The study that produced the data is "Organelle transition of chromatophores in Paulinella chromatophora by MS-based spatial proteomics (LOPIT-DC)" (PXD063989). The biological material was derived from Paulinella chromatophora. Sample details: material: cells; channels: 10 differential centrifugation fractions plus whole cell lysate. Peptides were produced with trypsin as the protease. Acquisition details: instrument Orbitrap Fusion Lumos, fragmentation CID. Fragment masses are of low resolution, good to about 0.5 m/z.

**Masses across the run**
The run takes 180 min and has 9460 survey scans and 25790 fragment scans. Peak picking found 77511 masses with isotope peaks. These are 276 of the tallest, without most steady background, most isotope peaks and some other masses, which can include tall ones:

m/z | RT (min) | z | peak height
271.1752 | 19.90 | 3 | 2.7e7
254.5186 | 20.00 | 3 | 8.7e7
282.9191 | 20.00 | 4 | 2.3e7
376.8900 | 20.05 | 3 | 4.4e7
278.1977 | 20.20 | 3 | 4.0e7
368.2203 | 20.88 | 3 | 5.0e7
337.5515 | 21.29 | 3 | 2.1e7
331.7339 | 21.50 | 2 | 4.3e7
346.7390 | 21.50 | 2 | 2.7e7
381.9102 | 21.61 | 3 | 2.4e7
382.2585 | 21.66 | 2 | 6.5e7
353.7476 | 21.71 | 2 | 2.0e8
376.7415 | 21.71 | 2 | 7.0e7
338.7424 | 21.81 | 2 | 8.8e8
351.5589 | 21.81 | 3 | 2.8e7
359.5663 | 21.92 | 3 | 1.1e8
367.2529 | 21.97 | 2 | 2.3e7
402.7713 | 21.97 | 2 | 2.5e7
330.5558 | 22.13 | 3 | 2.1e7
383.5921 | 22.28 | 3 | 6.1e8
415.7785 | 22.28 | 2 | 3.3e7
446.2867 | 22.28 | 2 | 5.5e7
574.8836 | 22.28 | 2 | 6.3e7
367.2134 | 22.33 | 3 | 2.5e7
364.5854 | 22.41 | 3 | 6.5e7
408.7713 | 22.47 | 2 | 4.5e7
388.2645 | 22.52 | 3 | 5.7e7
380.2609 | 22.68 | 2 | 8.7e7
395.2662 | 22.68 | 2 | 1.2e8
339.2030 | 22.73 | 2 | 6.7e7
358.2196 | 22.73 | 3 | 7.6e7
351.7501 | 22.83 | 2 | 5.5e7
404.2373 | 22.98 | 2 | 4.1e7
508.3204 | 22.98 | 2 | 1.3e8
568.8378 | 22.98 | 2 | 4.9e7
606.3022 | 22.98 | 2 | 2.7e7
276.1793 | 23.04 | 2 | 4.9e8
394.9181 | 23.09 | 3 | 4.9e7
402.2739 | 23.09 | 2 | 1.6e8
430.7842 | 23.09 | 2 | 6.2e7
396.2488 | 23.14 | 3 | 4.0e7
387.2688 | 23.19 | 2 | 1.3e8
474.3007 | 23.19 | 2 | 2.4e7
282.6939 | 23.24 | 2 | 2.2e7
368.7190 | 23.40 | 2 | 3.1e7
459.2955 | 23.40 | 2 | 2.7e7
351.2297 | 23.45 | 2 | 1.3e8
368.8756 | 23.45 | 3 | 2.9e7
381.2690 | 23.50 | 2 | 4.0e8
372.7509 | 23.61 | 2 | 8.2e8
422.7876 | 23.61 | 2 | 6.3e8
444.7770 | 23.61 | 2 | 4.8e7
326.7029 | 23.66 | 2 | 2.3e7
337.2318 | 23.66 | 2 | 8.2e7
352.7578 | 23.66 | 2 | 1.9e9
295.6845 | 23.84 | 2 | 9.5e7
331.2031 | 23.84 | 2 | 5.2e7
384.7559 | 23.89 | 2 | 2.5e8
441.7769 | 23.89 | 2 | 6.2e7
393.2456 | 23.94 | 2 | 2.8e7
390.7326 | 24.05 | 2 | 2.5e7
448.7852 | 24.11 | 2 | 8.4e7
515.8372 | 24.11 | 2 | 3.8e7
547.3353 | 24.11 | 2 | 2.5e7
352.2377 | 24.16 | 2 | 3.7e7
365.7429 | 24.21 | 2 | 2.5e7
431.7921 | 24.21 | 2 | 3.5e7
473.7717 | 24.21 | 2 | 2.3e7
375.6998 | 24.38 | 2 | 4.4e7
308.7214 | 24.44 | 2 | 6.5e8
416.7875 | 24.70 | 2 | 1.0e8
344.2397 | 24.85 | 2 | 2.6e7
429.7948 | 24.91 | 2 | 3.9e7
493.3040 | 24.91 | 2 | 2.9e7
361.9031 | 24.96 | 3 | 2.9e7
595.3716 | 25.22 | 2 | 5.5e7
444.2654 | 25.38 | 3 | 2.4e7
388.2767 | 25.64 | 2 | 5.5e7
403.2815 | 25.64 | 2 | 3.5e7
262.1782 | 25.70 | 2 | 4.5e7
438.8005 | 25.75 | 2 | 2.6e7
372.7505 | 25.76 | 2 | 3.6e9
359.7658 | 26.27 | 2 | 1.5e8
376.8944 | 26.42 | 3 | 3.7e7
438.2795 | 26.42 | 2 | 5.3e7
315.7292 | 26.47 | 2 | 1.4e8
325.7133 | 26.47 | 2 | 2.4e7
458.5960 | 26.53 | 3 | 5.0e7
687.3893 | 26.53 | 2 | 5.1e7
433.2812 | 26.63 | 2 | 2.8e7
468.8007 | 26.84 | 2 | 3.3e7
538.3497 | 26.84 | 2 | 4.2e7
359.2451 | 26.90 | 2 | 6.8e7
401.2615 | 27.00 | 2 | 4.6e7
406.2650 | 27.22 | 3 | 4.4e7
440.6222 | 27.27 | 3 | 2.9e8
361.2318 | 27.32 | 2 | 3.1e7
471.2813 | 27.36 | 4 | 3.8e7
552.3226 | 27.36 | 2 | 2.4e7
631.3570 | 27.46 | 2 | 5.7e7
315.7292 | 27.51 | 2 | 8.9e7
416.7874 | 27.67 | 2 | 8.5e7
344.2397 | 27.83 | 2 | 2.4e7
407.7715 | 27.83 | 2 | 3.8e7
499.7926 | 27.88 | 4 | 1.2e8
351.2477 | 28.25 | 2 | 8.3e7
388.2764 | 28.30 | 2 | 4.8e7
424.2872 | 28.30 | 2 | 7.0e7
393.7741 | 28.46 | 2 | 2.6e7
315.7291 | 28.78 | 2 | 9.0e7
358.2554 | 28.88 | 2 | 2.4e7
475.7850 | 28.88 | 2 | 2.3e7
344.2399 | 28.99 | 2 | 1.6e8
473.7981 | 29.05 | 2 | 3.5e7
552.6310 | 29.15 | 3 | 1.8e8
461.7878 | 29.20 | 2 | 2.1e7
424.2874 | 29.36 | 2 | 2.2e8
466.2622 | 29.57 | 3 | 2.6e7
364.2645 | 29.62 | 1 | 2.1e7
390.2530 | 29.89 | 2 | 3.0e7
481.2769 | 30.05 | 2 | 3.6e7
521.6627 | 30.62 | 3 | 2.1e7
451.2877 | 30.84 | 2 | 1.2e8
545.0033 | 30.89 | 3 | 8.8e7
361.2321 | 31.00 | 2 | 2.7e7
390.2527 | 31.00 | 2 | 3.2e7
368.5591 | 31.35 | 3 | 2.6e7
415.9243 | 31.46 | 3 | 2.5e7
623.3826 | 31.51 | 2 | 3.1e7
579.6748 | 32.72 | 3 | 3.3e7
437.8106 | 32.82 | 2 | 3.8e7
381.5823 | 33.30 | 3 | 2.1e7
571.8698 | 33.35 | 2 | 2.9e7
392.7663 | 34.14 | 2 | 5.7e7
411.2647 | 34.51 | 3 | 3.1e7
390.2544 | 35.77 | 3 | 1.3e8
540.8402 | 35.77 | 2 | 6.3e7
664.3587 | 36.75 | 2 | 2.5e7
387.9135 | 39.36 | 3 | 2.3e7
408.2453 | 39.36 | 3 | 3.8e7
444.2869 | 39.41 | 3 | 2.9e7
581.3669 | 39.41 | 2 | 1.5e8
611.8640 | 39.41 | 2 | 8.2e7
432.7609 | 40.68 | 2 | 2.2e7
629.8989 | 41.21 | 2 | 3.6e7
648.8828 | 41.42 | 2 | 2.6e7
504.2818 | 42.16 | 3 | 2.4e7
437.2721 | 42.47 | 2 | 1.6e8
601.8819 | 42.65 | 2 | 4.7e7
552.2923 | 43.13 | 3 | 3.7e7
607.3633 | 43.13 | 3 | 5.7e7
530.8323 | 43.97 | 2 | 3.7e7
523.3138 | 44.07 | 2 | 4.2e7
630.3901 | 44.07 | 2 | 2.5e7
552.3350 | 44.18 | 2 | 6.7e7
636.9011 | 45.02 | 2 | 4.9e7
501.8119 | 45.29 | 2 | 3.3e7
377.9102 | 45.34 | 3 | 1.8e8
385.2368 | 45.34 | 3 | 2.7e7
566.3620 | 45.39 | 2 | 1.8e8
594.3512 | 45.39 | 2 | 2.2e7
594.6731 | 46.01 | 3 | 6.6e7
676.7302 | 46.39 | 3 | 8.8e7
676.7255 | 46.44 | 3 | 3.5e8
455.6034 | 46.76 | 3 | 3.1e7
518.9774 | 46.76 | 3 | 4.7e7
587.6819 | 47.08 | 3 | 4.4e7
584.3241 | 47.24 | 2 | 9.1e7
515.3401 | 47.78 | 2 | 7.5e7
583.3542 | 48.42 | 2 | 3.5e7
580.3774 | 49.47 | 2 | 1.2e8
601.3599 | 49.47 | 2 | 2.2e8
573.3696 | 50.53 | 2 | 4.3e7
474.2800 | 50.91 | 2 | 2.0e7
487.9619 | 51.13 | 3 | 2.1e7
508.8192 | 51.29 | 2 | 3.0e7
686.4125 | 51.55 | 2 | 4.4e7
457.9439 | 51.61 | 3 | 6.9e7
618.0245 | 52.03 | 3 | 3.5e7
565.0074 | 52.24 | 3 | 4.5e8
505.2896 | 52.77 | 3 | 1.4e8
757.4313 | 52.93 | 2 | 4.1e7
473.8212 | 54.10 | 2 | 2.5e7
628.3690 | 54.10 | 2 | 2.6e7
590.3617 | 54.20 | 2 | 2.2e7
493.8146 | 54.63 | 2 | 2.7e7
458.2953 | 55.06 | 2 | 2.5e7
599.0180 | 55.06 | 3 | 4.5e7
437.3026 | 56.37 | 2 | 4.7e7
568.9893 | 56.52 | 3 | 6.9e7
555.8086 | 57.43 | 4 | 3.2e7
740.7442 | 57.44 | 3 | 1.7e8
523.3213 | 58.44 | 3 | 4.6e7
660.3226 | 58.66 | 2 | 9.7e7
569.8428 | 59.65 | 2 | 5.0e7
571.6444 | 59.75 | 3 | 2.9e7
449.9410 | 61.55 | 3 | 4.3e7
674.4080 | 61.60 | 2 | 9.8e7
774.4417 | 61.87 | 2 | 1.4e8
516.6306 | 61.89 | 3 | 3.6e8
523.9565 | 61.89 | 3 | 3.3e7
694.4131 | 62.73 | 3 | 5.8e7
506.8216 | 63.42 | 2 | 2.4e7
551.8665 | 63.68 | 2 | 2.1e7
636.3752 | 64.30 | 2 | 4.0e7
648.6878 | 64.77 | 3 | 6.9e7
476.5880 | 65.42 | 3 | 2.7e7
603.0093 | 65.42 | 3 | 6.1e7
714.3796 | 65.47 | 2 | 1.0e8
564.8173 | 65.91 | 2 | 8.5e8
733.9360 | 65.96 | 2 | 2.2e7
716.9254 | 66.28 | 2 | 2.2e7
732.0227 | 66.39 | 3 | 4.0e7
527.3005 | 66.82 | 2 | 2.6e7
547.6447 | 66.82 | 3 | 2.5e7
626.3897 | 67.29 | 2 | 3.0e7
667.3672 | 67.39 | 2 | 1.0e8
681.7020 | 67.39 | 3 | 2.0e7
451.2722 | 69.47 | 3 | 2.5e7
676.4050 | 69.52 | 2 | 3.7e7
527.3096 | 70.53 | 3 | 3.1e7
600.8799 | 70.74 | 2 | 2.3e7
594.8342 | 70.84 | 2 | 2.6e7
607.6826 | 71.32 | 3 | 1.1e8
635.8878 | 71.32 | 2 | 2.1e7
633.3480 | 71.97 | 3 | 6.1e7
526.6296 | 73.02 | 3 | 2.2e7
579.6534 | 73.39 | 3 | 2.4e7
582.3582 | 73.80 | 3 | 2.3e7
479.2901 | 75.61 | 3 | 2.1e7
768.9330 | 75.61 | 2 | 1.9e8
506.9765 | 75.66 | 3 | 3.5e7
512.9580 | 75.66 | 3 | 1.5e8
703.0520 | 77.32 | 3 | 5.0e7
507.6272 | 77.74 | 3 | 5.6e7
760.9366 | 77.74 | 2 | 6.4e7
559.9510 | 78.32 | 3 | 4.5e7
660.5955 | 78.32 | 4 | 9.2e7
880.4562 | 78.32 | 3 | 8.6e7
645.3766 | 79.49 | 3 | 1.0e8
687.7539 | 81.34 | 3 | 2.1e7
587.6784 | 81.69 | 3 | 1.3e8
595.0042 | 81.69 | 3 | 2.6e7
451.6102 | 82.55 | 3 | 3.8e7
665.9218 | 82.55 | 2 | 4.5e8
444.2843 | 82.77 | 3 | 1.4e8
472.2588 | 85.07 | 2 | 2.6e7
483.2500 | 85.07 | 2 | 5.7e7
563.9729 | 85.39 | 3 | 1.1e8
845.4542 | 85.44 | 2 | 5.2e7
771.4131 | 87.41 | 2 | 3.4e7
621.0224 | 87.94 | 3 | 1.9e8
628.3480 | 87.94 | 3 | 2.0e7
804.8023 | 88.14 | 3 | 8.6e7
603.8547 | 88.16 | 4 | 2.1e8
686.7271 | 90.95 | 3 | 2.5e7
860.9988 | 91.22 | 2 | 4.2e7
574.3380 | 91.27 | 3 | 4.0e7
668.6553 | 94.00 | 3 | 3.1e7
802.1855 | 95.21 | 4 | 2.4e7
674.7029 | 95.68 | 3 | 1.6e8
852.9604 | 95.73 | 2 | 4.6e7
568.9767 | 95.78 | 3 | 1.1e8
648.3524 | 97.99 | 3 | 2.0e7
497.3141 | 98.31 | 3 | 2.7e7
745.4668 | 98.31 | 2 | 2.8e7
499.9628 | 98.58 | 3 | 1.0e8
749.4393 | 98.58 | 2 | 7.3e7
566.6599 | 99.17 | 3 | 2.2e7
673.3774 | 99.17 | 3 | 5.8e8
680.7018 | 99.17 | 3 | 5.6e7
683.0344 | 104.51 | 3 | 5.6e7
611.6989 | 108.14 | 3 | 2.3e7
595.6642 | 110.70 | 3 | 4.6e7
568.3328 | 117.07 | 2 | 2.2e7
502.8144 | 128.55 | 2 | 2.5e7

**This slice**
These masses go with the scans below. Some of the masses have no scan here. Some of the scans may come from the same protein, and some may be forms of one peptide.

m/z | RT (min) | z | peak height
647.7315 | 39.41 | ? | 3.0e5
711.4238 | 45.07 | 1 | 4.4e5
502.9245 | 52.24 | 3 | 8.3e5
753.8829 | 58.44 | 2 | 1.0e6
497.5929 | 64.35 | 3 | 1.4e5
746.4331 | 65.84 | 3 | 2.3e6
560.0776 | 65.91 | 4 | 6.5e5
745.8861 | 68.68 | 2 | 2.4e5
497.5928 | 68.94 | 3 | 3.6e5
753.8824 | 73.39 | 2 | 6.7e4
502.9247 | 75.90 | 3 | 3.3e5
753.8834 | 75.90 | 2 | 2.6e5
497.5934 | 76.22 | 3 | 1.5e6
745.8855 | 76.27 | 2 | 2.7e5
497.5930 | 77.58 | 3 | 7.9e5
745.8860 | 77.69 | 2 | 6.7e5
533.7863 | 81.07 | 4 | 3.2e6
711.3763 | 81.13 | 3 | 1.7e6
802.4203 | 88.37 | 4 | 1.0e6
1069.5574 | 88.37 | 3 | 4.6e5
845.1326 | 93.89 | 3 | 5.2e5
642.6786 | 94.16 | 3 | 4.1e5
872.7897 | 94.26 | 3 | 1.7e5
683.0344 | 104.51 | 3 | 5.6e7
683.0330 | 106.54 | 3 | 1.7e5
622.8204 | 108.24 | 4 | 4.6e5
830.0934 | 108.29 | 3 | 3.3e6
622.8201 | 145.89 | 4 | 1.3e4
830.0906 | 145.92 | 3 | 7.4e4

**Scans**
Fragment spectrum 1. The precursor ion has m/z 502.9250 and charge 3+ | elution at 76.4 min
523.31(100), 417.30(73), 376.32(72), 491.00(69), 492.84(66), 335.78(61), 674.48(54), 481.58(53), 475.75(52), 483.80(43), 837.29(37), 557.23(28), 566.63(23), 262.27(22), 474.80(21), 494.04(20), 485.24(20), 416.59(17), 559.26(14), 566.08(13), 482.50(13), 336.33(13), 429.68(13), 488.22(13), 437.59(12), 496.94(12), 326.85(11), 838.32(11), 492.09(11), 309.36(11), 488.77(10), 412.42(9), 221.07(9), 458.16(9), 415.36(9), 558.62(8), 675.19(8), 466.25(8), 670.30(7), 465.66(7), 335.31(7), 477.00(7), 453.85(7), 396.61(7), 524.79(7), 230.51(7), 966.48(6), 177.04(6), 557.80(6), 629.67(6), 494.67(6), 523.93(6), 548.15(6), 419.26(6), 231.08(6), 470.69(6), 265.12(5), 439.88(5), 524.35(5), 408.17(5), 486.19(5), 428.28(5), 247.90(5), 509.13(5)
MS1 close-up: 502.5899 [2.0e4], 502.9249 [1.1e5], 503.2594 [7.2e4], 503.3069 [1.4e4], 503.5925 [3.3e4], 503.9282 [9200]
Candidate sequences:
- [TMT6plex]-DLTDYM[Oxidation]M[Oxidation]K[TMT6plex] (prob. 98%)
Ion assignments: y2++ = 262.27 | y3++ = 335.78 | y1+ = 376.32 | y4++ = 417.30 | b5++ = 419.26 | b2+ = 458.16 | y5++ = 474.80 | b6-H2O++ = 483.80 | b6++ = 492.84 | precursor-H2O+++ = 496.94 | y2+ = 523.31 | b7-H2O++ = 557.23 | b3+ = 559.26 | b7++ = 566.63 | y3+ = 670.30 | b4+ = 674.48 | b5+ = 837.29 | b5+ isotope = 838.32 | b6-H2O+ = 966.48

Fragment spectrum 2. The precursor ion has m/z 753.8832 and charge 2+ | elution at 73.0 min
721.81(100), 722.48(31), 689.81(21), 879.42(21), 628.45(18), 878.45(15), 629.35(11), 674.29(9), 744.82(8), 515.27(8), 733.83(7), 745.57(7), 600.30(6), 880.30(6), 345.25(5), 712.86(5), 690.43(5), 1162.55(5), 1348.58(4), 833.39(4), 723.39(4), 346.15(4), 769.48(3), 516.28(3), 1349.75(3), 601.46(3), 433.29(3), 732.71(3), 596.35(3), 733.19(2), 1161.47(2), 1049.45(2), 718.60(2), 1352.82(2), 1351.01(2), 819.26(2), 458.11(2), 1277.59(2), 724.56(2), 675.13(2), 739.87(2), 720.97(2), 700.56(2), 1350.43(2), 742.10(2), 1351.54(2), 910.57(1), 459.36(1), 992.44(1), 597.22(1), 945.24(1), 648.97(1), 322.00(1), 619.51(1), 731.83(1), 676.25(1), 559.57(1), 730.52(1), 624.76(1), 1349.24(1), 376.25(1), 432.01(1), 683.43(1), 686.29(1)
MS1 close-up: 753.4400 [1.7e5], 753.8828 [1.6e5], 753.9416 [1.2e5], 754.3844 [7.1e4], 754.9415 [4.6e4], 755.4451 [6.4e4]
Candidate sequences:
- [TMT6plex]-DLTDYM[Oxidation]M[Oxidation]K[TMT6plex] (prob. 90%)
Ion assignments: b1+ = 345.25 | b2+ = 458.11 | b4+ = 674.29 | b4+ isotope = 675.13 | precursor-H2O++ = 744.82 | b5-H2O+ = 819.26 | y4+ = 833.39 | y6+ = 1049.45 | y7+ = 1162.55

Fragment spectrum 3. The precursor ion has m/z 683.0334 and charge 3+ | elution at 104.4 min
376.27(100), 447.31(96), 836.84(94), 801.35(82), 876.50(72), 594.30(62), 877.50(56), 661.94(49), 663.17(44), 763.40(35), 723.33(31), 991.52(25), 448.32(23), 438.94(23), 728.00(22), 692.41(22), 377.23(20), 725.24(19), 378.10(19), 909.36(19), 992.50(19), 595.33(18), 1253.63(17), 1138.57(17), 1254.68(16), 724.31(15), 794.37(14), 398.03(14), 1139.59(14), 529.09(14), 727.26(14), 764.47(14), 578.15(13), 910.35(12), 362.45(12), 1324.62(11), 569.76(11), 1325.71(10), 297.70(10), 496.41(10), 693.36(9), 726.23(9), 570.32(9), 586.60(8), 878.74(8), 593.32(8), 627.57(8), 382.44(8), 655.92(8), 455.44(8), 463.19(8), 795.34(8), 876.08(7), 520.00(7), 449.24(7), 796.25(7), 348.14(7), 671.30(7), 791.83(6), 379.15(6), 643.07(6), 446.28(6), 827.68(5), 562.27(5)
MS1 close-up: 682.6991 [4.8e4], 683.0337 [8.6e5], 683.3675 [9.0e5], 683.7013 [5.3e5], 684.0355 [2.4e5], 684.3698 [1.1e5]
Candidate sequences:
- [TMT6plex]-LSYVALDFDAEM[Oxidation]AK[TMT6plex] (prob. 50%)
- [TMT6plex]-LSYVAIDFDAEM[Oxidation]AK[TMT6plex] (prob. 50%)
The I/L forms fit the peaks equally well.
Ion assignments for the first candidate: y4++ = 362.45 | y1+ = 376.27 | y1+ isotope = 377.23 | y2+ = 447.31 | y2+ isotope = 448.32 | y6++ = 455.44 | b7++ = 496.41 | y7++ = 529.09 | b8++ = 569.76 | y8++ = 586.60 | b3+ = 593.32 | y3+ = 594.30 | y3+ isotope = 595.33 | b9++ = 627.57 | y9++ = 643.07 | b4+ = 692.41 | b4+ isotope = 693.36 | y4+ = 723.33 | y4+ isotope = 724.31 | b11++ = 727.26 | y11++ = 728.00 | b5+ = 763.40 | b5+ isotope = 764.47 | b12-H2O++ = 791.83 | y5+ = 794.37 | y5+ isotope = 795.34 | b12++ = 801.35 | b13++ = 836.84 | b6+ = 876.50 | y6+ = 909.36 | y6+ isotope = 910.35 | b7+ = 991.52 | b7+ isotope = 992.50 | b8+ = 1138.57 | b8+ isotope = 1139.59 | b9+ = 1253.63 | b9+ isotope = 1254.68 | b10+ = 1324.62 | b10+ isotope = 1325.71

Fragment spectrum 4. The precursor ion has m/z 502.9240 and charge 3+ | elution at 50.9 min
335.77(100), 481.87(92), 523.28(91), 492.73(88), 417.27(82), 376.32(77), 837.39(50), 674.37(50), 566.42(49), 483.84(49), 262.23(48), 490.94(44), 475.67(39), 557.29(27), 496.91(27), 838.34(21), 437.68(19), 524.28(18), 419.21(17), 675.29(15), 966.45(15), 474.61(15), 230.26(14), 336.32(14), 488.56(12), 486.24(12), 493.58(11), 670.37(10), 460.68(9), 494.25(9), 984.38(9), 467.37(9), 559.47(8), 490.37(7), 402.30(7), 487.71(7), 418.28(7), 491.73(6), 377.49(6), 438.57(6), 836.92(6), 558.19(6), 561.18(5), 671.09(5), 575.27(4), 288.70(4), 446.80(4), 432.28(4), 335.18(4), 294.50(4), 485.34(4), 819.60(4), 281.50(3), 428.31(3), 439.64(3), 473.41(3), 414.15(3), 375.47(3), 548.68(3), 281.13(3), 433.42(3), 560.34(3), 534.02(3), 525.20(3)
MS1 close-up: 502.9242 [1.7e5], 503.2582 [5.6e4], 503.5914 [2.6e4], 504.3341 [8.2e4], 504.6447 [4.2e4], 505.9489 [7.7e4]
Same precursor as scan 1, but 26 min earlier. Recurring here: that scan's b7++, y1+, y2+, y2++, y3+, y3++, y4++ and y5++.
Candidate sequences:
- [TMT6plex]-DLTDYM[Oxidation]M[Oxidation]K[TMT6plex] (prob. 99%)
Ion assignments: y2++ = 262.23 | y3++ = 335.77 | y1+ = 376.32 | y1+ isotope = 377.49 | y4++ = 417.27 | b5++ = 419.21 | y5++ = 474.61 | b6-H2O++ = 483.84 | b6++ = 492.73 | precursor-H2O+++ = 496.91 | y2+ = 523.28 | y2+ isotope = 524.28 | b7-H2O++ = 557.29 | b3+ = 559.47 | b3+ isotope = 560.34 | b7++ = 566.42 | y3+ = 670.37 | b4+ = 674.37 | b4+ isotope = 675.29 | b5+ = 837.39 | b5+ isotope = 838.34 | b6-H2O+ = 966.45 | b6+ = 984.38

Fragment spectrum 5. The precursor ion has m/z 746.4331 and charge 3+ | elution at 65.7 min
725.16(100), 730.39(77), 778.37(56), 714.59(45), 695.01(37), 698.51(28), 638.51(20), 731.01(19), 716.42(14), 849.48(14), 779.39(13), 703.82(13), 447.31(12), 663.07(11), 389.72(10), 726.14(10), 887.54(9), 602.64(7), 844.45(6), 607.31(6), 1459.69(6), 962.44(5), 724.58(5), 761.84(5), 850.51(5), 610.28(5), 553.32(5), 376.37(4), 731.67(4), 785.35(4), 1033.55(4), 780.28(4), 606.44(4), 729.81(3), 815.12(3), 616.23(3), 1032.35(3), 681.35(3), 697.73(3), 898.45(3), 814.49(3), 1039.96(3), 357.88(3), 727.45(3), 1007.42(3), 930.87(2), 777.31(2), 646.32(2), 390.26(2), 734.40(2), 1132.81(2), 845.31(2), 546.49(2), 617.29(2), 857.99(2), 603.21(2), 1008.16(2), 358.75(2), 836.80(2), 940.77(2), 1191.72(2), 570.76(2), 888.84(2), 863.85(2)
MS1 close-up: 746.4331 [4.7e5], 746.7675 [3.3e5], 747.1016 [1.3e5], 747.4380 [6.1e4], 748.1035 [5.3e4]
Candidate sequences:
- [TMT6plex]-M[Oxidation]EK[TMT6plex]EIVALAPASM[Oxidation]K[TMT6plex] (prob. 99%)
Ion assignments: y1+ = 376.37 | y5++ = 389.72 | b5++ = 553.32 | y3+ = 610.28 | b7++ = 638.51 | y4+ = 681.35 | b8++ = 695.01 | b9++ = 730.39 | y5+ = 778.37 | y5+ isotope = 779.39 | b11++ = 814.49 | y6+ = 849.48 | y6+ isotope = 850.51 | y7+ = 962.44 | y8+ = 1033.55 | b9+ = 1459.69

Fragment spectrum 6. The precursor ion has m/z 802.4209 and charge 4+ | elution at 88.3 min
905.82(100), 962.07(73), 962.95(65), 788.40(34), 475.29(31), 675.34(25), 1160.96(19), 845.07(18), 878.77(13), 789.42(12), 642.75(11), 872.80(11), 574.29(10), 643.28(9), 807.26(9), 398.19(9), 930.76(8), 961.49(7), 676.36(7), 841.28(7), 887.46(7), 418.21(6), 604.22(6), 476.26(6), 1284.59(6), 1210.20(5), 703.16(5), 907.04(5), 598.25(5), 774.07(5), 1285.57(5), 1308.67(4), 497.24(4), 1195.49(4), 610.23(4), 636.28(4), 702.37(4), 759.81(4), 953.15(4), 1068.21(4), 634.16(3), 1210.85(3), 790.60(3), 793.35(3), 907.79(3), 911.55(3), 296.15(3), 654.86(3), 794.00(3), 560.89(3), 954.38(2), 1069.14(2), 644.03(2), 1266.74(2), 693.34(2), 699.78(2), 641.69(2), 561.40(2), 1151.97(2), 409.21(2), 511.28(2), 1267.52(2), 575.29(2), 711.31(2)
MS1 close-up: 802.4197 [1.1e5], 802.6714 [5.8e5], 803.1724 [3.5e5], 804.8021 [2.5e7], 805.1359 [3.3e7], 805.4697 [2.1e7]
Candidate sequences:
- [TMT6plex]-AAESSELEK[TMT6plex]NYELPDGQVITVGNER (prob. 99%)
Ion assignments: y3+ = 418.21 | y4+ = 475.29 | y4+ isotope = 476.26 | y5+ = 574.29 | y5+ isotope = 575.29 | y12++ = 642.75 | y6+ or b5+ = 675.34 | b9++ = 702.37 | y7+ = 788.40 | y7+ isotope = 789.42 | y20+++ = 845.07 | y8+ = 887.46 | b12++ = 905.82 | b13++ = 962.07 | b15++ = 1068.21 | b17++ = 1160.96 | b18++ = 1210.20 | y12+ = 1284.59 | y12+ isotope = 1285.57

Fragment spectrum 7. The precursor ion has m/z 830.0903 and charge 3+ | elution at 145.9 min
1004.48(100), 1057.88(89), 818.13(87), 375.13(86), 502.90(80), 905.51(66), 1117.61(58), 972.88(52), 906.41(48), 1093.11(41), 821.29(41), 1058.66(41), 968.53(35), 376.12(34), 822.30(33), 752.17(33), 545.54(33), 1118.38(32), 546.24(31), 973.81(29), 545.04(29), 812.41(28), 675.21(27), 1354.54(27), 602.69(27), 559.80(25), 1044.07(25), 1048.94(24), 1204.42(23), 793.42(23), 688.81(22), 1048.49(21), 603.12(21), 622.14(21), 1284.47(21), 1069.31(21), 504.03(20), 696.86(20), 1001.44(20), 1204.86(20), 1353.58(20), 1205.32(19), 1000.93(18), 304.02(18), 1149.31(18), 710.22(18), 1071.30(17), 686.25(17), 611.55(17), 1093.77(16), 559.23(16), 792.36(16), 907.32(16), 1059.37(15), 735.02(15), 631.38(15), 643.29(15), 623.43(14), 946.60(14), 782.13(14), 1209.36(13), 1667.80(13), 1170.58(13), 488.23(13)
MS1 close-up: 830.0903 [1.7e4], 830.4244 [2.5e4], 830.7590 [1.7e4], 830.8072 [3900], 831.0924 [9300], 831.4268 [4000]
Candidate sequences:
- [TMT6plex]-DLYGNIVLSGGTTM[Oxidation]FEGIAER (prob. 99%)
Ion assignments: y2+ = 304.02 | y3+ = 375.13 | y4+ = 488.23 | b7++ = 502.90 | y5+ = 545.54 | b10++ = 631.38 | y12++ = 643.29 | y13++ = 686.25 | b12++ = 710.22 | b13-H2O++ = 752.17 | b5+ or y15++ = 792.36 | y7+ = 821.29 | b6+ = 905.51 | b6+ isotope = 906.41 | y8+ = 968.53 | b16++ = 972.88 | b17++ = 1001.44 | b7+ = 1004.48 | b18-H2O++ = 1048.49 | b18++ = 1057.88 | y9+ = 1069.31 | b19++ = 1093.11 | b8+ = 1117.61 | y10+ = 1170.58 | y12+ = 1284.47 | y13-H2O+ = 1353.58 | y13-NH3+ = 1354.54 | b14+ = 1667.80

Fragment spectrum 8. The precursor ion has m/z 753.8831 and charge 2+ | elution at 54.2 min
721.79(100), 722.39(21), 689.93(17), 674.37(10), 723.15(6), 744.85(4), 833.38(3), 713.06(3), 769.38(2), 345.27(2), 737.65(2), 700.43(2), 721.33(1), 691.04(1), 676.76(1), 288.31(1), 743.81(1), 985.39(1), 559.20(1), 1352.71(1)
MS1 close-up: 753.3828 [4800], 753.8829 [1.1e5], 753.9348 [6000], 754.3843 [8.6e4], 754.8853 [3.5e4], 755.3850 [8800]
Same precursor as scan 2, but 19 min earlier. Shared peaks include scan 2's b1+, b4+ and y4+.
Candidate sequences:
- [TMT6plex]-DLTDYM[Oxidation]M[Oxidation]K[TMT6plex] (prob. 90%)
Ion assignments: b1+ = 345.27 | b4+ = 674.37 | precursor-H2O++ = 744.85 | y4+ = 833.38

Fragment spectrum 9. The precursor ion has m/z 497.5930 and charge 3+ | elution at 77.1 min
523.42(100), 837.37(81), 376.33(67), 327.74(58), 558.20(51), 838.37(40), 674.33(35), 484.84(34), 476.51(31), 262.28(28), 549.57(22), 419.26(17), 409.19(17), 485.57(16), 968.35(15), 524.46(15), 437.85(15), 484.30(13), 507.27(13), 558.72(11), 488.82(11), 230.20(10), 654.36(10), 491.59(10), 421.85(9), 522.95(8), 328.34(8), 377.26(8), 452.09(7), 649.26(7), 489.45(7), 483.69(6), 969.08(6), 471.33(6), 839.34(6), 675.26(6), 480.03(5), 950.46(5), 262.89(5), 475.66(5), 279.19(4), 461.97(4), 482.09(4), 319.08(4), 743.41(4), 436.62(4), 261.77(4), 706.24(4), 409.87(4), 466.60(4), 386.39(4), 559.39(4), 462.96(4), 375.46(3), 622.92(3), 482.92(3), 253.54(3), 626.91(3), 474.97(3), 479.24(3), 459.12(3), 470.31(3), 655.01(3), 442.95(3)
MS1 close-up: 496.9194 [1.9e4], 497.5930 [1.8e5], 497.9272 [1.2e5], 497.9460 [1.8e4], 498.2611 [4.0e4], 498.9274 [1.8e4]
Relative to scan 4, this peptide measures about 15.99 Da lighter. Shared peaks include that scan's b4+, b5+, b5++, y1+, y2+ and y2++. Shifted by that mass, divided by the ion's charge: scan 4's b6+ to 968.35, b6++ to 484.84, b7++ to 558.20, y3+ to 654.36, y3++ to 327.74.
Candidate sequences:
- [TMT6plex]-DLTDYMM[Oxidation]K[TMT6plex] (prob. 98%)
Ion assignments: y2++ = 262.28 | y3++ = 327.74 | y1+ = 376.33 | y1+ isotope = 377.26 | y4++ = 409.19 | b5++ = 419.26 | b6++ = 484.84 | precursor-H2O+++ = 491.59 | y2+ = 523.42 | y2+ isotope = 524.46 | b7++ = 558.20 | y3+ = 654.36 | b4+ = 674.33 | b4+ isotope = 675.26 | b5+ = 837.37 | b5+ isotope = 838.37 | b6-H2O+ = 950.46 | b6+ = 968.35

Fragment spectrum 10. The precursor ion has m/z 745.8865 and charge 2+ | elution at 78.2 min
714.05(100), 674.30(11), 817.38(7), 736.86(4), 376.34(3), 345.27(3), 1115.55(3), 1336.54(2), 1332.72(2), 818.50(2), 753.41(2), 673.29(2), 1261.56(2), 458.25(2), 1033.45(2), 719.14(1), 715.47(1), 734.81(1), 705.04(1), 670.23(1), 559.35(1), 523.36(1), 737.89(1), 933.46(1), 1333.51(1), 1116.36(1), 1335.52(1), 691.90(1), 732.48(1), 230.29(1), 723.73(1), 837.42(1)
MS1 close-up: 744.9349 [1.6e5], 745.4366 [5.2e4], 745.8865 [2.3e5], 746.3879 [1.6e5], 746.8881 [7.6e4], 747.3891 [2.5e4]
The same neutral mass as scan 9, in a different charge state. Recurring here: that scan's b4+, b5+, y1+ and y2+.
Candidate sequences:
- [TMT6plex]-DLTDYMM[Oxidation]K[TMT6plex] (prob. 90%)
- [TMT6plex]-DLTDYM[Oxidation]MK[TMT6plex] (prob. 10%)
The doubt is over which residue is modified.
Ion assignments for the first candidate: b1+ = 345.27 | y1+ = 376.34 | b2+ = 458.25 | y2+ = 523.36 | b3+ = 559.35 | b4+ = 674.30 | precursor-H2O++ = 736.86 | y4+ = 817.38 | y4+ isotope = 818.50 | b5+ = 837.42 | b7+ = 1115.55 | b7+ isotope = 1116.36

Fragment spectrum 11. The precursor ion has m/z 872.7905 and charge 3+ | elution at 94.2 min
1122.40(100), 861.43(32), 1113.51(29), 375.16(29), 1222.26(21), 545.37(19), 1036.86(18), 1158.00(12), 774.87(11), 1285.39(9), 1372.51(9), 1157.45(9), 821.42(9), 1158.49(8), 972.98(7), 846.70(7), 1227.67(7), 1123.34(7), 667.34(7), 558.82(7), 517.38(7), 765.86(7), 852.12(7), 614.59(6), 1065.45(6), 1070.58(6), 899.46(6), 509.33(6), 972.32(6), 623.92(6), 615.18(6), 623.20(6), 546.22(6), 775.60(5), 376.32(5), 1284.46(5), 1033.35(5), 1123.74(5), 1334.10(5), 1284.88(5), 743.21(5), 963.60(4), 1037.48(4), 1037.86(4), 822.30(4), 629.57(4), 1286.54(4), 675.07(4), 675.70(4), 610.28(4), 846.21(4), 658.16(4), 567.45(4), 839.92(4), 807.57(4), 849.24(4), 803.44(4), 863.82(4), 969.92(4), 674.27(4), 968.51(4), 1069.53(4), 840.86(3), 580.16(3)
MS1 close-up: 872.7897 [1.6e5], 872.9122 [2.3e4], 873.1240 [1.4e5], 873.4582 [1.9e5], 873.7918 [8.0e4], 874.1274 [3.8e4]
Compared with scan 7, this peptide measures about 128.10 Da heavier. The peaks in common include scan 7's y3+, y5+, y7+, y8+ and y9+. Moved by the same mass, divided by the ion's charge: that scan's b16++ to 1036.86 (b17++ here), b19++ to 1157.45 (b20++ here).
Candidate sequences:
- K[TMT6plex]DLYGNIVLSGGTTM[Oxidation]FEGIAER (prob. 70%)
- [TMT6plex]-KDLYGNIVLSGGTTM[Oxidation]FEGIAER (prob. 30%)
The doubt is over which residue is modified.
Ion assignments for the first candidate: y3+ = 375.16 | y3+ isotope = 376.32 | y5+ = 545.37 | y5+ isotope = 546.22 | y6+ = 674.27 | b13++ = 774.87 | y7-H2O+ = 803.44 | y7+ = 821.42 | y7+ isotope = 822.30 | y8+ = 968.51 | b17++ = 1036.86 | y9+ = 1069.53 | b20++ = 1157.45

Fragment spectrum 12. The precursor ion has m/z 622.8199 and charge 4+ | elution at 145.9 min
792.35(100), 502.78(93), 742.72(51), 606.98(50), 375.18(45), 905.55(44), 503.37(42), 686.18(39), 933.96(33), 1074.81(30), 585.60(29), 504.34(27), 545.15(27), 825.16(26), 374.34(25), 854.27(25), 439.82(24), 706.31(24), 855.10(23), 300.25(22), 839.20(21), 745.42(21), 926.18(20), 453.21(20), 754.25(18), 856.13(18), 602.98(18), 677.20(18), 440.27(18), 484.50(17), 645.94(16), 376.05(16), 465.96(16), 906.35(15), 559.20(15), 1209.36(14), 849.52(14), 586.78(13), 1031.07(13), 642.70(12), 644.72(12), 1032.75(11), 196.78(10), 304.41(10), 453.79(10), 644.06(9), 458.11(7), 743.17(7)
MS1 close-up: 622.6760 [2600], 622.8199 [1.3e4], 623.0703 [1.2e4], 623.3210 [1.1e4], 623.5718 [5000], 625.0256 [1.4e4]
The same neutral mass as scan 7, at another charge and at about the same time. Shared peaks include scan 7's b6+, b7++, y3+, y5+ and y13++.
Candidate sequences:
- [TMT6plex]-DLYGNIVLSGGTTM[Oxidation]FEGIAER (prob. 99%)
Ion assignments: y3+ = 375.18 | y3+ isotope = 376.05 | b2-H2O+ = 440.27 | b2+ = 458.11 | b7++ = 502.78 | y5+ = 545.15 | y10++ = 585.60 | y12++ = 642.70 | y13++ = 686.18 | y14++ = 742.72 | b5+ or y15++ = 792.35 | b6+ = 905.55

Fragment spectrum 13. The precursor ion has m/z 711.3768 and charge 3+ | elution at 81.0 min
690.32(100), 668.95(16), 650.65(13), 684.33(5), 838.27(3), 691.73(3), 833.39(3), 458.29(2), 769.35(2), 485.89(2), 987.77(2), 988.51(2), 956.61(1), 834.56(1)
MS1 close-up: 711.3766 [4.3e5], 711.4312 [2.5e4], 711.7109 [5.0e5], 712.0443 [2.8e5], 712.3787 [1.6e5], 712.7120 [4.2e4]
Candidate sequences:
- [TMT6plex]-LDLAGRDLTDYM[Oxidation]M[Oxidation]K[TMT6plex] (prob. 60%)
Ion assignments: b2+ = 458.29 | b7++ = 485.89 | b10++ = 650.65 | y4+ = 833.39 | y4+ isotope = 834.56 | y12++ = 838.27

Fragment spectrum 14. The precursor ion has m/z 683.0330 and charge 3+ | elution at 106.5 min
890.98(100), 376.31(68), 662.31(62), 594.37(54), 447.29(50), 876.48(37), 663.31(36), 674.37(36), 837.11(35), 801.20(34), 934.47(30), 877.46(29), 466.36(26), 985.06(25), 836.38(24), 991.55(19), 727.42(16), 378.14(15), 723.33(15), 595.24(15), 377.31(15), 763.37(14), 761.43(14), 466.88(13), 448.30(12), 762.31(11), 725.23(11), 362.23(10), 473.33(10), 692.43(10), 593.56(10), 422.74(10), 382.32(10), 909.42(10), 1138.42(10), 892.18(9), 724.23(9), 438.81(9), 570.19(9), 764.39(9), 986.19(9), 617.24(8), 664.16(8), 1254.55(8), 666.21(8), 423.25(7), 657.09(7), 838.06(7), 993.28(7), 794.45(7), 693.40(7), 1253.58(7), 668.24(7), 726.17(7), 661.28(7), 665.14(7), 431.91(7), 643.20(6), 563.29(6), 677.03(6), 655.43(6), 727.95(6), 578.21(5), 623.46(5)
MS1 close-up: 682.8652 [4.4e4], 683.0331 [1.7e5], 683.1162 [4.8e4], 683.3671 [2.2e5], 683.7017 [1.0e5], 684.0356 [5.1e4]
Candidate sequences:
- [TMT6plex]-LSYVALDFDAEM[Oxidation]AK[TMT6plex] (prob. 50%)
- [TMT6plex]-LSYVAIDFDAEM[Oxidation]AK[TMT6plex] (prob. 50%)
The I/L forms fit the peaks equally well.
Ion assignments for the first candidate: y4++ = 362.23 | y1+ = 376.31 | y1+ isotope = 377.31 | b5++ = 382.32 | b6++ = 438.81 | y2+ = 447.29 | y2+ isotope = 448.30 | b8++ = 570.19 | y3+ = 594.37 | y3+ isotope = 595.24 | b4-H2O+ = 674.37 | precursor-H2O+++ = 677.03 | b4+ = 692.43 | y4+ = 723.33 | b11++ = 727.42 | b5+ = 763.37 | b5+ isotope = 764.39 | y5+ = 794.45 | b12++ = 801.20 | b13++ = 836.38 | b6+ = 876.48 | y6+ = 909.42 | b7+ = 991.55 | b9+ = 1253.58

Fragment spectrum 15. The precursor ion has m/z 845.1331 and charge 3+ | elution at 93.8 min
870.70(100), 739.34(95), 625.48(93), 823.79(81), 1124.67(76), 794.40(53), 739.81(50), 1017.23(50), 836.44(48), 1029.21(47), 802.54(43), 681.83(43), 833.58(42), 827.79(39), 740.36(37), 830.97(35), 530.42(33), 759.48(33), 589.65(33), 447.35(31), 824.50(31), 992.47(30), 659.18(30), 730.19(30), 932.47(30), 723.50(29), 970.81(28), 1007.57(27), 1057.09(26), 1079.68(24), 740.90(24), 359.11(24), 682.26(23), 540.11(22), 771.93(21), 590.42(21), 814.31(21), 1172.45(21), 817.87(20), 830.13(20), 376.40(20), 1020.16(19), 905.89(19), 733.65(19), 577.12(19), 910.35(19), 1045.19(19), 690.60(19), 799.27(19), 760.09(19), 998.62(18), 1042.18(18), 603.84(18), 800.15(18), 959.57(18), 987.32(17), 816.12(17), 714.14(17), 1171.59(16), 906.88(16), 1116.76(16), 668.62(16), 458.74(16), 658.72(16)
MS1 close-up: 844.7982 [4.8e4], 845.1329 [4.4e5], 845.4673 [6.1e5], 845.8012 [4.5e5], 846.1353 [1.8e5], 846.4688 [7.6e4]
Candidate sequences:
- [TMT6plex]-EK[TMT6plex]LSYVALDFDAEM[Oxidation]AK[TMT6plex] (prob. 50%)
- [TMT6plex]-EK[TMT6plex]LSYVAIDFDAEM[Oxidation]AK[TMT6plex] (prob. 50%)
The I/L forms fit the peaks equally well.
Ion assignments for the first candidate: y1+ = 376.40 | y2+ = 447.35 | b4++ = 458.74 | b7++ = 625.48 | b8++ = 681.83 | y4+ = 723.50 | b9++ = 739.34 | y5+ = 794.40 | b11++ = 870.70 | b12++ = 905.89 | b13++ = 970.81 | b5+ or b15++ = 1079.68 | y8+ = 1171.59

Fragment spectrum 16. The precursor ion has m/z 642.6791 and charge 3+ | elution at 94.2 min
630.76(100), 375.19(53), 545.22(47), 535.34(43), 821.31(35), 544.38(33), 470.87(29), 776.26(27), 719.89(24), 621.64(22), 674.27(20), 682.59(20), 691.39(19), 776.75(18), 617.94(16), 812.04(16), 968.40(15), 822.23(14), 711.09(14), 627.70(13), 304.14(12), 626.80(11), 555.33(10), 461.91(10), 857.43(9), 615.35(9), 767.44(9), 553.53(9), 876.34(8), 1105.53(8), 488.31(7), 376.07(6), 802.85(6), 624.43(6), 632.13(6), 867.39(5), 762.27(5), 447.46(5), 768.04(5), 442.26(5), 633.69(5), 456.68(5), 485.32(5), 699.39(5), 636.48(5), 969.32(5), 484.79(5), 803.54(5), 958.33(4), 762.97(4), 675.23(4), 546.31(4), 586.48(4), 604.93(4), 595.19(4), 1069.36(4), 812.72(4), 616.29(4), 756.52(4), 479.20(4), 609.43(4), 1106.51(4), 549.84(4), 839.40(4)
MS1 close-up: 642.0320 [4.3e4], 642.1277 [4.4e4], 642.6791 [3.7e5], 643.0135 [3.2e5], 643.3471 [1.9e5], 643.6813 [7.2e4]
Against scan 7, the neutral mass is about 562.23 Da lighter. Recurring here: that scan's y2+, y3+, y4+, y5+, y7+, y8+ and y9+. Shifted by that mass, divided by the ion's charge: scan 7's b7+ to 442.26 (b2+ here), b8+ to 555.33 (b3+ here), b14+ to 1105.53 (b9+ here), b16++ to 691.39 (b11++ here), b17++ to 719.89 (b12++ here).
Candidate sequences:
- [TMT6plex]-IVLSGGTTM[Oxidation]FEGIAER (prob. 99%)
Ion assignments: y2+ = 304.14 | y3+ = 375.19 | y3+ isotope = 376.07 | b2+ = 442.26 | b8-H2O++ = 470.87 | y8++ = 484.79 | y4+ = 488.31 | y9++ = 535.34 | b9-H2O++ = 544.38 | y5+ = 545.22 | y5+ isotope = 546.31 | b9++ = 553.53 | b3+ = 555.33 | b10-H2O++ = 617.94 | b4-H2O+ = 624.43 | b10++ = 626.80 | y6+ = 674.27 | y6+ isotope = 675.23 | b11++ = 691.39 | b5+ = 699.39 | b12-H2O++ = 711.09 | b12++ = 719.89 | b6+ = 756.52 | b13-H2O++ = 767.44 | b13++ = 776.26 | b14-H2O++ = 802.85 | b14++ = 812.04 | y7+ = 821.31 | y7+ isotope = 822.23 | b7+ = 857.43 | b15-H2O++ = 867.39 | b15++ = 876.34 | y8+ = 968.40 | y8+ isotope = 969.32 | y9+ = 1069.36 | b9+ = 1105.53 | b9+ isotope = 1106.51

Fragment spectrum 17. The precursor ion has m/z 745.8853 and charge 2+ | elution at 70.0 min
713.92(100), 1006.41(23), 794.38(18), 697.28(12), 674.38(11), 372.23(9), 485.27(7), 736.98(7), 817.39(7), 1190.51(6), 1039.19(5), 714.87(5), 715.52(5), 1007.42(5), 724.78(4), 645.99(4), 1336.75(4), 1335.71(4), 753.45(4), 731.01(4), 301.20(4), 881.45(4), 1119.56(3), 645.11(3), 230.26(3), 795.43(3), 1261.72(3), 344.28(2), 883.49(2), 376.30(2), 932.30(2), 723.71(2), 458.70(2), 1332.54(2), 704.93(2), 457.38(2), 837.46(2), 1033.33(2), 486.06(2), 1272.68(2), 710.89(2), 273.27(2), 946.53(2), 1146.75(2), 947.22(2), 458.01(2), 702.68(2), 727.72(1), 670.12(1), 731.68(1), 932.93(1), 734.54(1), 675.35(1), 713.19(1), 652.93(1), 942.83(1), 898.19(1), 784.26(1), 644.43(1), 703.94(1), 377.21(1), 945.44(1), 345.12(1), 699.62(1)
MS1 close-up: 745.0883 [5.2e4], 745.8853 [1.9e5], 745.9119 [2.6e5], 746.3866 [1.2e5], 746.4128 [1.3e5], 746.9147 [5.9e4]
Same precursor as scan 10, but 8 min earlier. A modification may sit on another residue here, which would move the fragments between the two sites. The peaks in common include scan 10's b4+, y1+ and y4+.
Candidate sequences:
- [TMT6plex]-DLTDYM[Oxidation]MK[TMT6plex] (prob. 50%)
- [TMT6plex]-DLTDYMM[Oxidation]K[TMT6plex] (prob. 40%)
The doubt is over which residue is modified.
Ion assignments for the first candidate: y1+ = 376.30 | b4+ = 674.38 | b4+ isotope = 675.35 | precursor-H2O++ = 736.98 | y4+ = 817.39

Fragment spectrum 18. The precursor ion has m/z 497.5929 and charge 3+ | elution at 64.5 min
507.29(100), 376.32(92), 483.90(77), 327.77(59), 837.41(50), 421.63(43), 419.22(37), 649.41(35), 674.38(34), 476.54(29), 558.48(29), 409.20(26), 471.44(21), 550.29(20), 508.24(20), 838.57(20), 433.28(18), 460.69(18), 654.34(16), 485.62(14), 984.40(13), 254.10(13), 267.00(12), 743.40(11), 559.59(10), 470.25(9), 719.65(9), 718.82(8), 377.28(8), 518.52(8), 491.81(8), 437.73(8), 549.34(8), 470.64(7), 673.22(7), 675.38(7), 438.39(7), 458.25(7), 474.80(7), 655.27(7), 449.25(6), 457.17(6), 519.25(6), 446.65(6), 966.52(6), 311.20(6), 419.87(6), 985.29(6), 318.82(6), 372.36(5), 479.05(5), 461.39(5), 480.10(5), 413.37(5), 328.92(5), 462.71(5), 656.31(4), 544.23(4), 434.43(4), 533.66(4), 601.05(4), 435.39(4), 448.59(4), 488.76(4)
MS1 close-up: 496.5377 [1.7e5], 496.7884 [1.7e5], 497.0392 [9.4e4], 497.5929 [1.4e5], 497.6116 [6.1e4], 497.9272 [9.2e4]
Same precursor as scan 9, but 13 min earlier. A modification may sit on another residue here, which would move the fragments between the two sites. The peaks in common include that scan's b4+, b5+, b5++, b7++, y1+, y3+, y3++ and y4++.
Candidate sequences:
- [TMT6plex]-DLTDYM[Oxidation]MK[TMT6plex] (prob. 99%)
Ion assignments: y2++ = 254.10 | y3++ = 327.77 | y1+ = 376.32 | y1+ isotope = 377.28 | y4++ = 409.20 | b5++ = 419.22 | b2+ = 458.25 | b6-H2O++ = 483.90 | y2+ = 507.29 | y2+ isotope = 508.24 | b7++ = 558.48 | y3+ = 654.34 | y3+ isotope = 655.27 | b4+ = 674.38 | b4+ isotope = 675.38 | b5+ = 837.41 | b5+ isotope = 838.57 | b6+ = 984.40 | b6+ isotope = 985.29

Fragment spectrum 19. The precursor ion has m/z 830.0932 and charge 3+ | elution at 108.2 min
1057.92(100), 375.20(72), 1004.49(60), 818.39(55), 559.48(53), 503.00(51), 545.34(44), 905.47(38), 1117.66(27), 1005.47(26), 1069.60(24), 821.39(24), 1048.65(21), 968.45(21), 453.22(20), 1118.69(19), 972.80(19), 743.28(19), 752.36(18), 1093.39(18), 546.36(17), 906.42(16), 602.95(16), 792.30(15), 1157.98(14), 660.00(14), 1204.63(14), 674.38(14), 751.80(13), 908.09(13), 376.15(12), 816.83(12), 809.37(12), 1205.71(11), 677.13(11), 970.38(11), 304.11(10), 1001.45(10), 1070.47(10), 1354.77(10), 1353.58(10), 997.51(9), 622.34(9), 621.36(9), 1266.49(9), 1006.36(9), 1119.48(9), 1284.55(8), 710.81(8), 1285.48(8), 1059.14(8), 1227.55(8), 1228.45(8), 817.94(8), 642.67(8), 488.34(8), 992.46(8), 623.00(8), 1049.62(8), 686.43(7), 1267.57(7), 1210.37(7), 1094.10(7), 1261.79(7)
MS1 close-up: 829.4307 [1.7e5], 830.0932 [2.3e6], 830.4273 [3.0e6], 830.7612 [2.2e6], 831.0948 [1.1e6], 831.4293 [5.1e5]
The same neutral mass as scan 12, in a different charge state, but 38 min earlier. Recurring here: that scan's b6+, b7++, y3+, y5+, y12++ and y13++.
Candidate sequences:
- [TMT6plex]-DLYGNIVLSGGTTM[Oxidation]FEGIAER (prob. 99%)
Ion assignments: y2+ = 304.11 | y3+ = 375.20 | y3+ isotope = 376.15 | y4+ = 488.34 | b7++ = 503.00 | y5+ = 545.34 | y5+ isotope = 546.36 | b8++ = 559.48 | b3+ = 621.36 | b10-H2O++ = 622.34 | y12++ = 642.67 | b11++ = 660.00 | y6+ = 674.38 | y13++ = 686.43 | y14++ = 743.28 | y15++ or b5+ = 792.30 | y7+ = 821.39 | b6+ = 905.47 | b6+ isotope = 906.42 | b15++ = 908.09 | y8+ = 968.45 | b16++ = 972.80 | b17++ = 1001.45 | b7+ = 1004.49 | b7+ isotope = 1005.47 | b18-H2O++ = 1048.65 | b18++ = 1057.92 | y9+ = 1069.60 | y9+ isotope = 1070.47 | b19++ = 1093.39 | b8+ = 1117.66 | b8+ isotope = 1118.69 | b9+ = 1204.63 | b9+ isotope = 1205.71 | y11+ = 1227.55 | b10+ = 1261.79 | y12+ = 1284.55 | y12+ isotope = 1285.48 | y13-H2O+ = 1353.58 | y13-H2O+ isotope = 1354.77

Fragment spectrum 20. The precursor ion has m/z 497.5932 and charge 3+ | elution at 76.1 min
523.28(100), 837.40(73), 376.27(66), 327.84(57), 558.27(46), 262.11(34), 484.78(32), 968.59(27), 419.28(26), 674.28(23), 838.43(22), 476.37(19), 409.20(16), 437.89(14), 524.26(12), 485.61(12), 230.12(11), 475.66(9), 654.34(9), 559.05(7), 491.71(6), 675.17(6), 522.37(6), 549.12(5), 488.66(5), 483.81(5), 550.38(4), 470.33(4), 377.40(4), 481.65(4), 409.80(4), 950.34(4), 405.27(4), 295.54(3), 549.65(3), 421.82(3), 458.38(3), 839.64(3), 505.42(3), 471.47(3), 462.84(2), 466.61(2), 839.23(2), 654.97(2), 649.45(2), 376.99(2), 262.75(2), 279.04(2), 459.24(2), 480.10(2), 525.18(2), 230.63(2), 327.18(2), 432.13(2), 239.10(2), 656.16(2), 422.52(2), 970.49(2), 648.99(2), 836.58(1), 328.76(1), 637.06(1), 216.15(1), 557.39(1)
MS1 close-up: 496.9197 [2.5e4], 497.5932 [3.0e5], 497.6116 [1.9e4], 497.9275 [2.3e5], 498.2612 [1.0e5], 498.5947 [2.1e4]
The same precursor as scan 9. Shared peaks include that scan's b6++, b7++, y1+, y2+, y2++, y3+, y3++ and y4++.
Candidate sequences:
- [TMT6plex]-DLTDYMM[Oxidation]K[TMT6plex] (prob. 99%)
Ion assignments: y2++ = 262.11 | y3++ = 327.84 | y1+ = 376.27 | y4++ = 409.20 | b5++ = 419.28 | b6-H2O++ = 475.66 | b6++ = 484.78 | y2+ = 523.28 | y2+ isotope = 524.26 | b7++ = 558.27 | y3+ = 654.34 | b4+ = 674.28 | b4+ isotope = 675.17 | b5+ = 837.40 | b5+ isotope = 838.43 | b6+ = 968.59

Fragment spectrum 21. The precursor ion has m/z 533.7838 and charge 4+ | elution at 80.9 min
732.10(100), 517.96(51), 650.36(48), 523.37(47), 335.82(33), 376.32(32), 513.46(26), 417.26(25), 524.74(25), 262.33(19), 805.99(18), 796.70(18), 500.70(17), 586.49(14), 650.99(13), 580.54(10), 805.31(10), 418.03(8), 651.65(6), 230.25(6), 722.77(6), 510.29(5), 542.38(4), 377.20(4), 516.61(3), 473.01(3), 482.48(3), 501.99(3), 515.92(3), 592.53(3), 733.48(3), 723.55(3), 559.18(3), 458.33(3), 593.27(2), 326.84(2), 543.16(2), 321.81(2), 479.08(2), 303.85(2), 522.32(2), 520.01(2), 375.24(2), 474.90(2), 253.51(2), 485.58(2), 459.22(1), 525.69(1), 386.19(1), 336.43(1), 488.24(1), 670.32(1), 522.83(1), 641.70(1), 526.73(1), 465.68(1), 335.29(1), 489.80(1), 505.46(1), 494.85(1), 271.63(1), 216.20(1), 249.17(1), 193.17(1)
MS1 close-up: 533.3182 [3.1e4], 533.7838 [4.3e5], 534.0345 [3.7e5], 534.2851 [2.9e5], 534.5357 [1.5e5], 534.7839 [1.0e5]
Relative to scan 1, the neutral mass is about 625.35 Da heavier. Shared peaks include scan 1's y1+, y2+, y2++, y3++ and y4++. Moved by the same mass, divided by the ion's charge: scan 1's b5++ to 732.10 (b11++ here), b6++ to 805.31 (b12++ here).
Candidate sequences:
- [TMT6plex]-LDLAGRDLTDYM[Oxidation]M[Oxidation]K[TMT6plex] (prob. 99%)
Ion assignments: y2++ = 262.33 | y3++ = 335.82 | y1+ = 376.32 | y1+ isotope = 377.20 | y4++ = 417.26 | b2+ = 458.33 | y2+ = 523.37 | b8++ = 542.38 | b10++ = 650.36 | b11++ = 732.10 | b12-H2O++ = 796.70 | b12++ = 805.31

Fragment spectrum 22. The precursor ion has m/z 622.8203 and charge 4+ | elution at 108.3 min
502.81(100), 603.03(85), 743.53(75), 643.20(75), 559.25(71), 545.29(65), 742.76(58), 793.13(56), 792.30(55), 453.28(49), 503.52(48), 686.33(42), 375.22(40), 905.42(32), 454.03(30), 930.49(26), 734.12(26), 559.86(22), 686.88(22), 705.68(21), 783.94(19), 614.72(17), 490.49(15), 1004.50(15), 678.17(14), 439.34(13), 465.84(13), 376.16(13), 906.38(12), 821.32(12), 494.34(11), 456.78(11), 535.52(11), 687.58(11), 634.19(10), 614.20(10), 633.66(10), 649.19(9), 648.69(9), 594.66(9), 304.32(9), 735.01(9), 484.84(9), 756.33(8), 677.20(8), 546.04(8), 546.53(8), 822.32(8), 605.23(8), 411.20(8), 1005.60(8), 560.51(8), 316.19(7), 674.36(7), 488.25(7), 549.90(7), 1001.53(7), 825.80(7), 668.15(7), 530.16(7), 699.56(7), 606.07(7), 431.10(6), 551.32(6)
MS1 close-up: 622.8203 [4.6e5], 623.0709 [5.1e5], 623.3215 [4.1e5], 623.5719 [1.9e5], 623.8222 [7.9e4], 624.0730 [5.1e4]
Same precursor as scan 12, but 38 min earlier. Shared peaks include scan 12's b6+, y3+, y5+, y13++ and y14++.
Candidate sequences:
- [TMT6plex]-DLYGNIVLSGGTTM[Oxidation]FEGIAER (prob. 99%)
Ion assignments: y3+ = 375.22 | y3+ isotope = 376.16 | y7++ = 411.20 | y8++ = 484.84 | y4+ = 488.25 | y5+ = 545.29 | y11++ = 614.72 | y12++ = 643.20 | y6+ = 674.36 | y13++ = 686.33 | y14++ = 742.76 | y15++ or b5+ = 792.30 | y7+ = 821.32 | y7+ isotope = 822.32 | b6+ = 905.42 | b6+ isotope = 906.38 | b7+ = 1004.50 | b7+ isotope = 1005.60

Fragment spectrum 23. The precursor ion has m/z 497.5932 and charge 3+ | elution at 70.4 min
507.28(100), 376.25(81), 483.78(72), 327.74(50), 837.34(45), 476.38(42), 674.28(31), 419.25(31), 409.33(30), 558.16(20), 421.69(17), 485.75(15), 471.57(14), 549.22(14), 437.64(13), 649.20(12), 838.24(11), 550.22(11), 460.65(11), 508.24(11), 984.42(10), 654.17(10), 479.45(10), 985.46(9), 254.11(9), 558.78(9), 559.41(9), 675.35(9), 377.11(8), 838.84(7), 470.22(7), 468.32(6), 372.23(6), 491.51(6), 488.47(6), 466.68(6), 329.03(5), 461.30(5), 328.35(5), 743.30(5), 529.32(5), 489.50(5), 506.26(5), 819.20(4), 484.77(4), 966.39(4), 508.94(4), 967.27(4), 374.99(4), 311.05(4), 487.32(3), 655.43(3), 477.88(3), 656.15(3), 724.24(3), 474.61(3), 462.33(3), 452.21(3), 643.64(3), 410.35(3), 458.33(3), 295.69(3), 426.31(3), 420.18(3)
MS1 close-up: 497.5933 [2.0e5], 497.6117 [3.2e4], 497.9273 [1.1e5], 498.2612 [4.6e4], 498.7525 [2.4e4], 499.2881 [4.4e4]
Same precursor as scan 20, but 6 min earlier. A modification may sit on another residue here, which would move the fragments between the two sites. Recurring here: that scan's b4+, b5+, b5++, b7++, y1+, y3+, y3++ and y4++.
Candidate sequences:
- [TMT6plex]-DLTDYM[Oxidation]MK[TMT6plex] (prob. 98%)
Ion assignments: y2++ = 254.11 | y3++ = 327.74 | y1+ = 376.25 | y1+ isotope = 377.11 | y4++ = 409.33 | b5++ = 419.25 | b2+ = 458.33 | y5++ = 466.68 | b6-H2O++ = 483.78 | y2+ = 507.28 | y2+ isotope = 508.24 | b7-H2O++ = 549.22 | b7++ = 558.16 | b3+ = 559.41 | y3+ = 654.17 | b4+ = 674.28 | b4+ isotope = 675.35 | b5+ = 837.34 | b5+ isotope = 838.24 | b6-H2O+ = 966.39 | b6+ = 984.42

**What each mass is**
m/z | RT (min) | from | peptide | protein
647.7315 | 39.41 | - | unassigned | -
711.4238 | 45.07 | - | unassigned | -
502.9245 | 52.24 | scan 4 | [TMT6plex]-DLTDYM[Oxidation]M[Oxidation]K[TMT6plex] | Actin (C5HIF7)
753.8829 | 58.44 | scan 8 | [TMT6plex]-DLTDYM[Oxidation]M[Oxidation]K[TMT6plex] | Actin (C5HIF7)
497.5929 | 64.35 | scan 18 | [TMT6plex]-DLTDYM[Oxidation]MK[TMT6plex] | Actin (C5HIF7)
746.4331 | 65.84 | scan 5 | [TMT6plex]-M[Oxidation]EK[TMT6plex]EIVALAPASM[Oxidation]K[TMT6plex] | Actin (C5HIF7)
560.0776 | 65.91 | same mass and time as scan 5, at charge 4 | [TMT6plex]-M[Oxidation]EK[TMT6plex]EIVALAPASM[Oxidation]K[TMT6plex] | Actin (C5HIF7)
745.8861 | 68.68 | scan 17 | [TMT6plex]-DLTDYM[Oxidation]MK[TMT6plex] (site uncertain) | Actin (C5HIF7)
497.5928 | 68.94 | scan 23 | [TMT6plex]-DLTDYM[Oxidation]MK[TMT6plex] | Actin (C5HIF7)
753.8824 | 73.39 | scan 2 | [TMT6plex]-DLTDYM[Oxidation]M[Oxidation]K[TMT6plex] | Actin (C5HIF7)
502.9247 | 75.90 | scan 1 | [TMT6plex]-DLTDYM[Oxidation]M[Oxidation]K[TMT6plex] | Actin (C5HIF7)
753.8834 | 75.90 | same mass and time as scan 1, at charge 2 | [TMT6plex]-DLTDYM[Oxidation]M[Oxidation]K[TMT6plex] | Actin (C5HIF7)
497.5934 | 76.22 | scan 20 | [TMT6plex]-DLTDYMM[Oxidation]K[TMT6plex] | Actin (C5HIF7)
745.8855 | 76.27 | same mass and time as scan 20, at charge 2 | [TMT6plex]-DLTDYMM[Oxidation]K[TMT6plex] | Actin (C5HIF7)
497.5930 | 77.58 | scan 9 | [TMT6plex]-DLTDYMM[Oxidation]K[TMT6plex] | Actin (C5HIF7)
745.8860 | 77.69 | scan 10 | [TMT6plex]-DLTDYMM[Oxidation]K[TMT6plex] (site uncertain) | Actin (C5HIF7)
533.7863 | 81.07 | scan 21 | [TMT6plex]-LDLAGRDLTDYM[Oxidation]M[Oxidation]K[TMT6plex] | Actin (C5HIF7)
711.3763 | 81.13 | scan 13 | [TMT6plex]-LDLAGRDLTDYM[Oxidation]M[Oxidation]K[TMT6plex] (uncertain) | Actin (C5HIF7), if the peptide is right
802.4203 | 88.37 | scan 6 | [TMT6plex]-AAESSELEK[TMT6plex]NYELPDGQVITVGNER | Actin (C5HIF7)
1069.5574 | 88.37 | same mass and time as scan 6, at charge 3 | [TMT6plex]-AAESSELEK[TMT6plex]NYELPDGQVITVGNER | Actin (C5HIF7)
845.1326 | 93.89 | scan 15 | [TMT6plex]-EK[TMT6plex]LSYVALDFDAEM[Oxidation]AK[TMT6plex] (I or L uncertain) | Actin (C5HIF7)
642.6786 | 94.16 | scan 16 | [TMT6plex]-IVLSGGTTM[Oxidation]FEGIAER | Actin (C5HIF7)
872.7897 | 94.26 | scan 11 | K[TMT6plex]DLYGNIVLSGGTTM[Oxidation]FEGIAER (site uncertain) | Actin (C5HIF7)
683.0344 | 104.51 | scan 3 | [TMT6plex]-LSYVALDFDAEM[Oxidation]AK[TMT6plex] (I or L uncertain) | Actin (C5HIF7)
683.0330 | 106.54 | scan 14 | [TMT6plex]-LSYVALDFDAEM[Oxidation]AK[TMT6plex] (I or L uncertain) | Actin (C5HIF7)
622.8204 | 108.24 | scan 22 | [TMT6plex]-DLYGNIVLSGGTTM[Oxidation]FEGIAER | Actin (C5HIF7)
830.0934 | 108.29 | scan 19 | [TMT6plex]-DLYGNIVLSGGTTM[Oxidation]FEGIAER | Actin (C5HIF7)
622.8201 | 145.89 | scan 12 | [TMT6plex]-DLYGNIVLSGGTTM[Oxidation]FEGIAER | Actin (C5HIF7)
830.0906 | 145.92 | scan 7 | [TMT6plex]-DLYGNIVLSGGTTM[Oxidation]FEGIAER | Actin (C5HIF7)

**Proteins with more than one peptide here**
- Scans 1, 2, 3, 4, 5, 6, 7, 8, 9, 10, 11, 12, 14, 15, 16, 17, 18, 19, 20, 21, 22 and 23: 9 peptides of Actin (C5HIF7, Paulinella chromatophora). These scans cover residues 101-114, 137-177 and 214-249 of its 279 residues. Scan 13 may belong here too.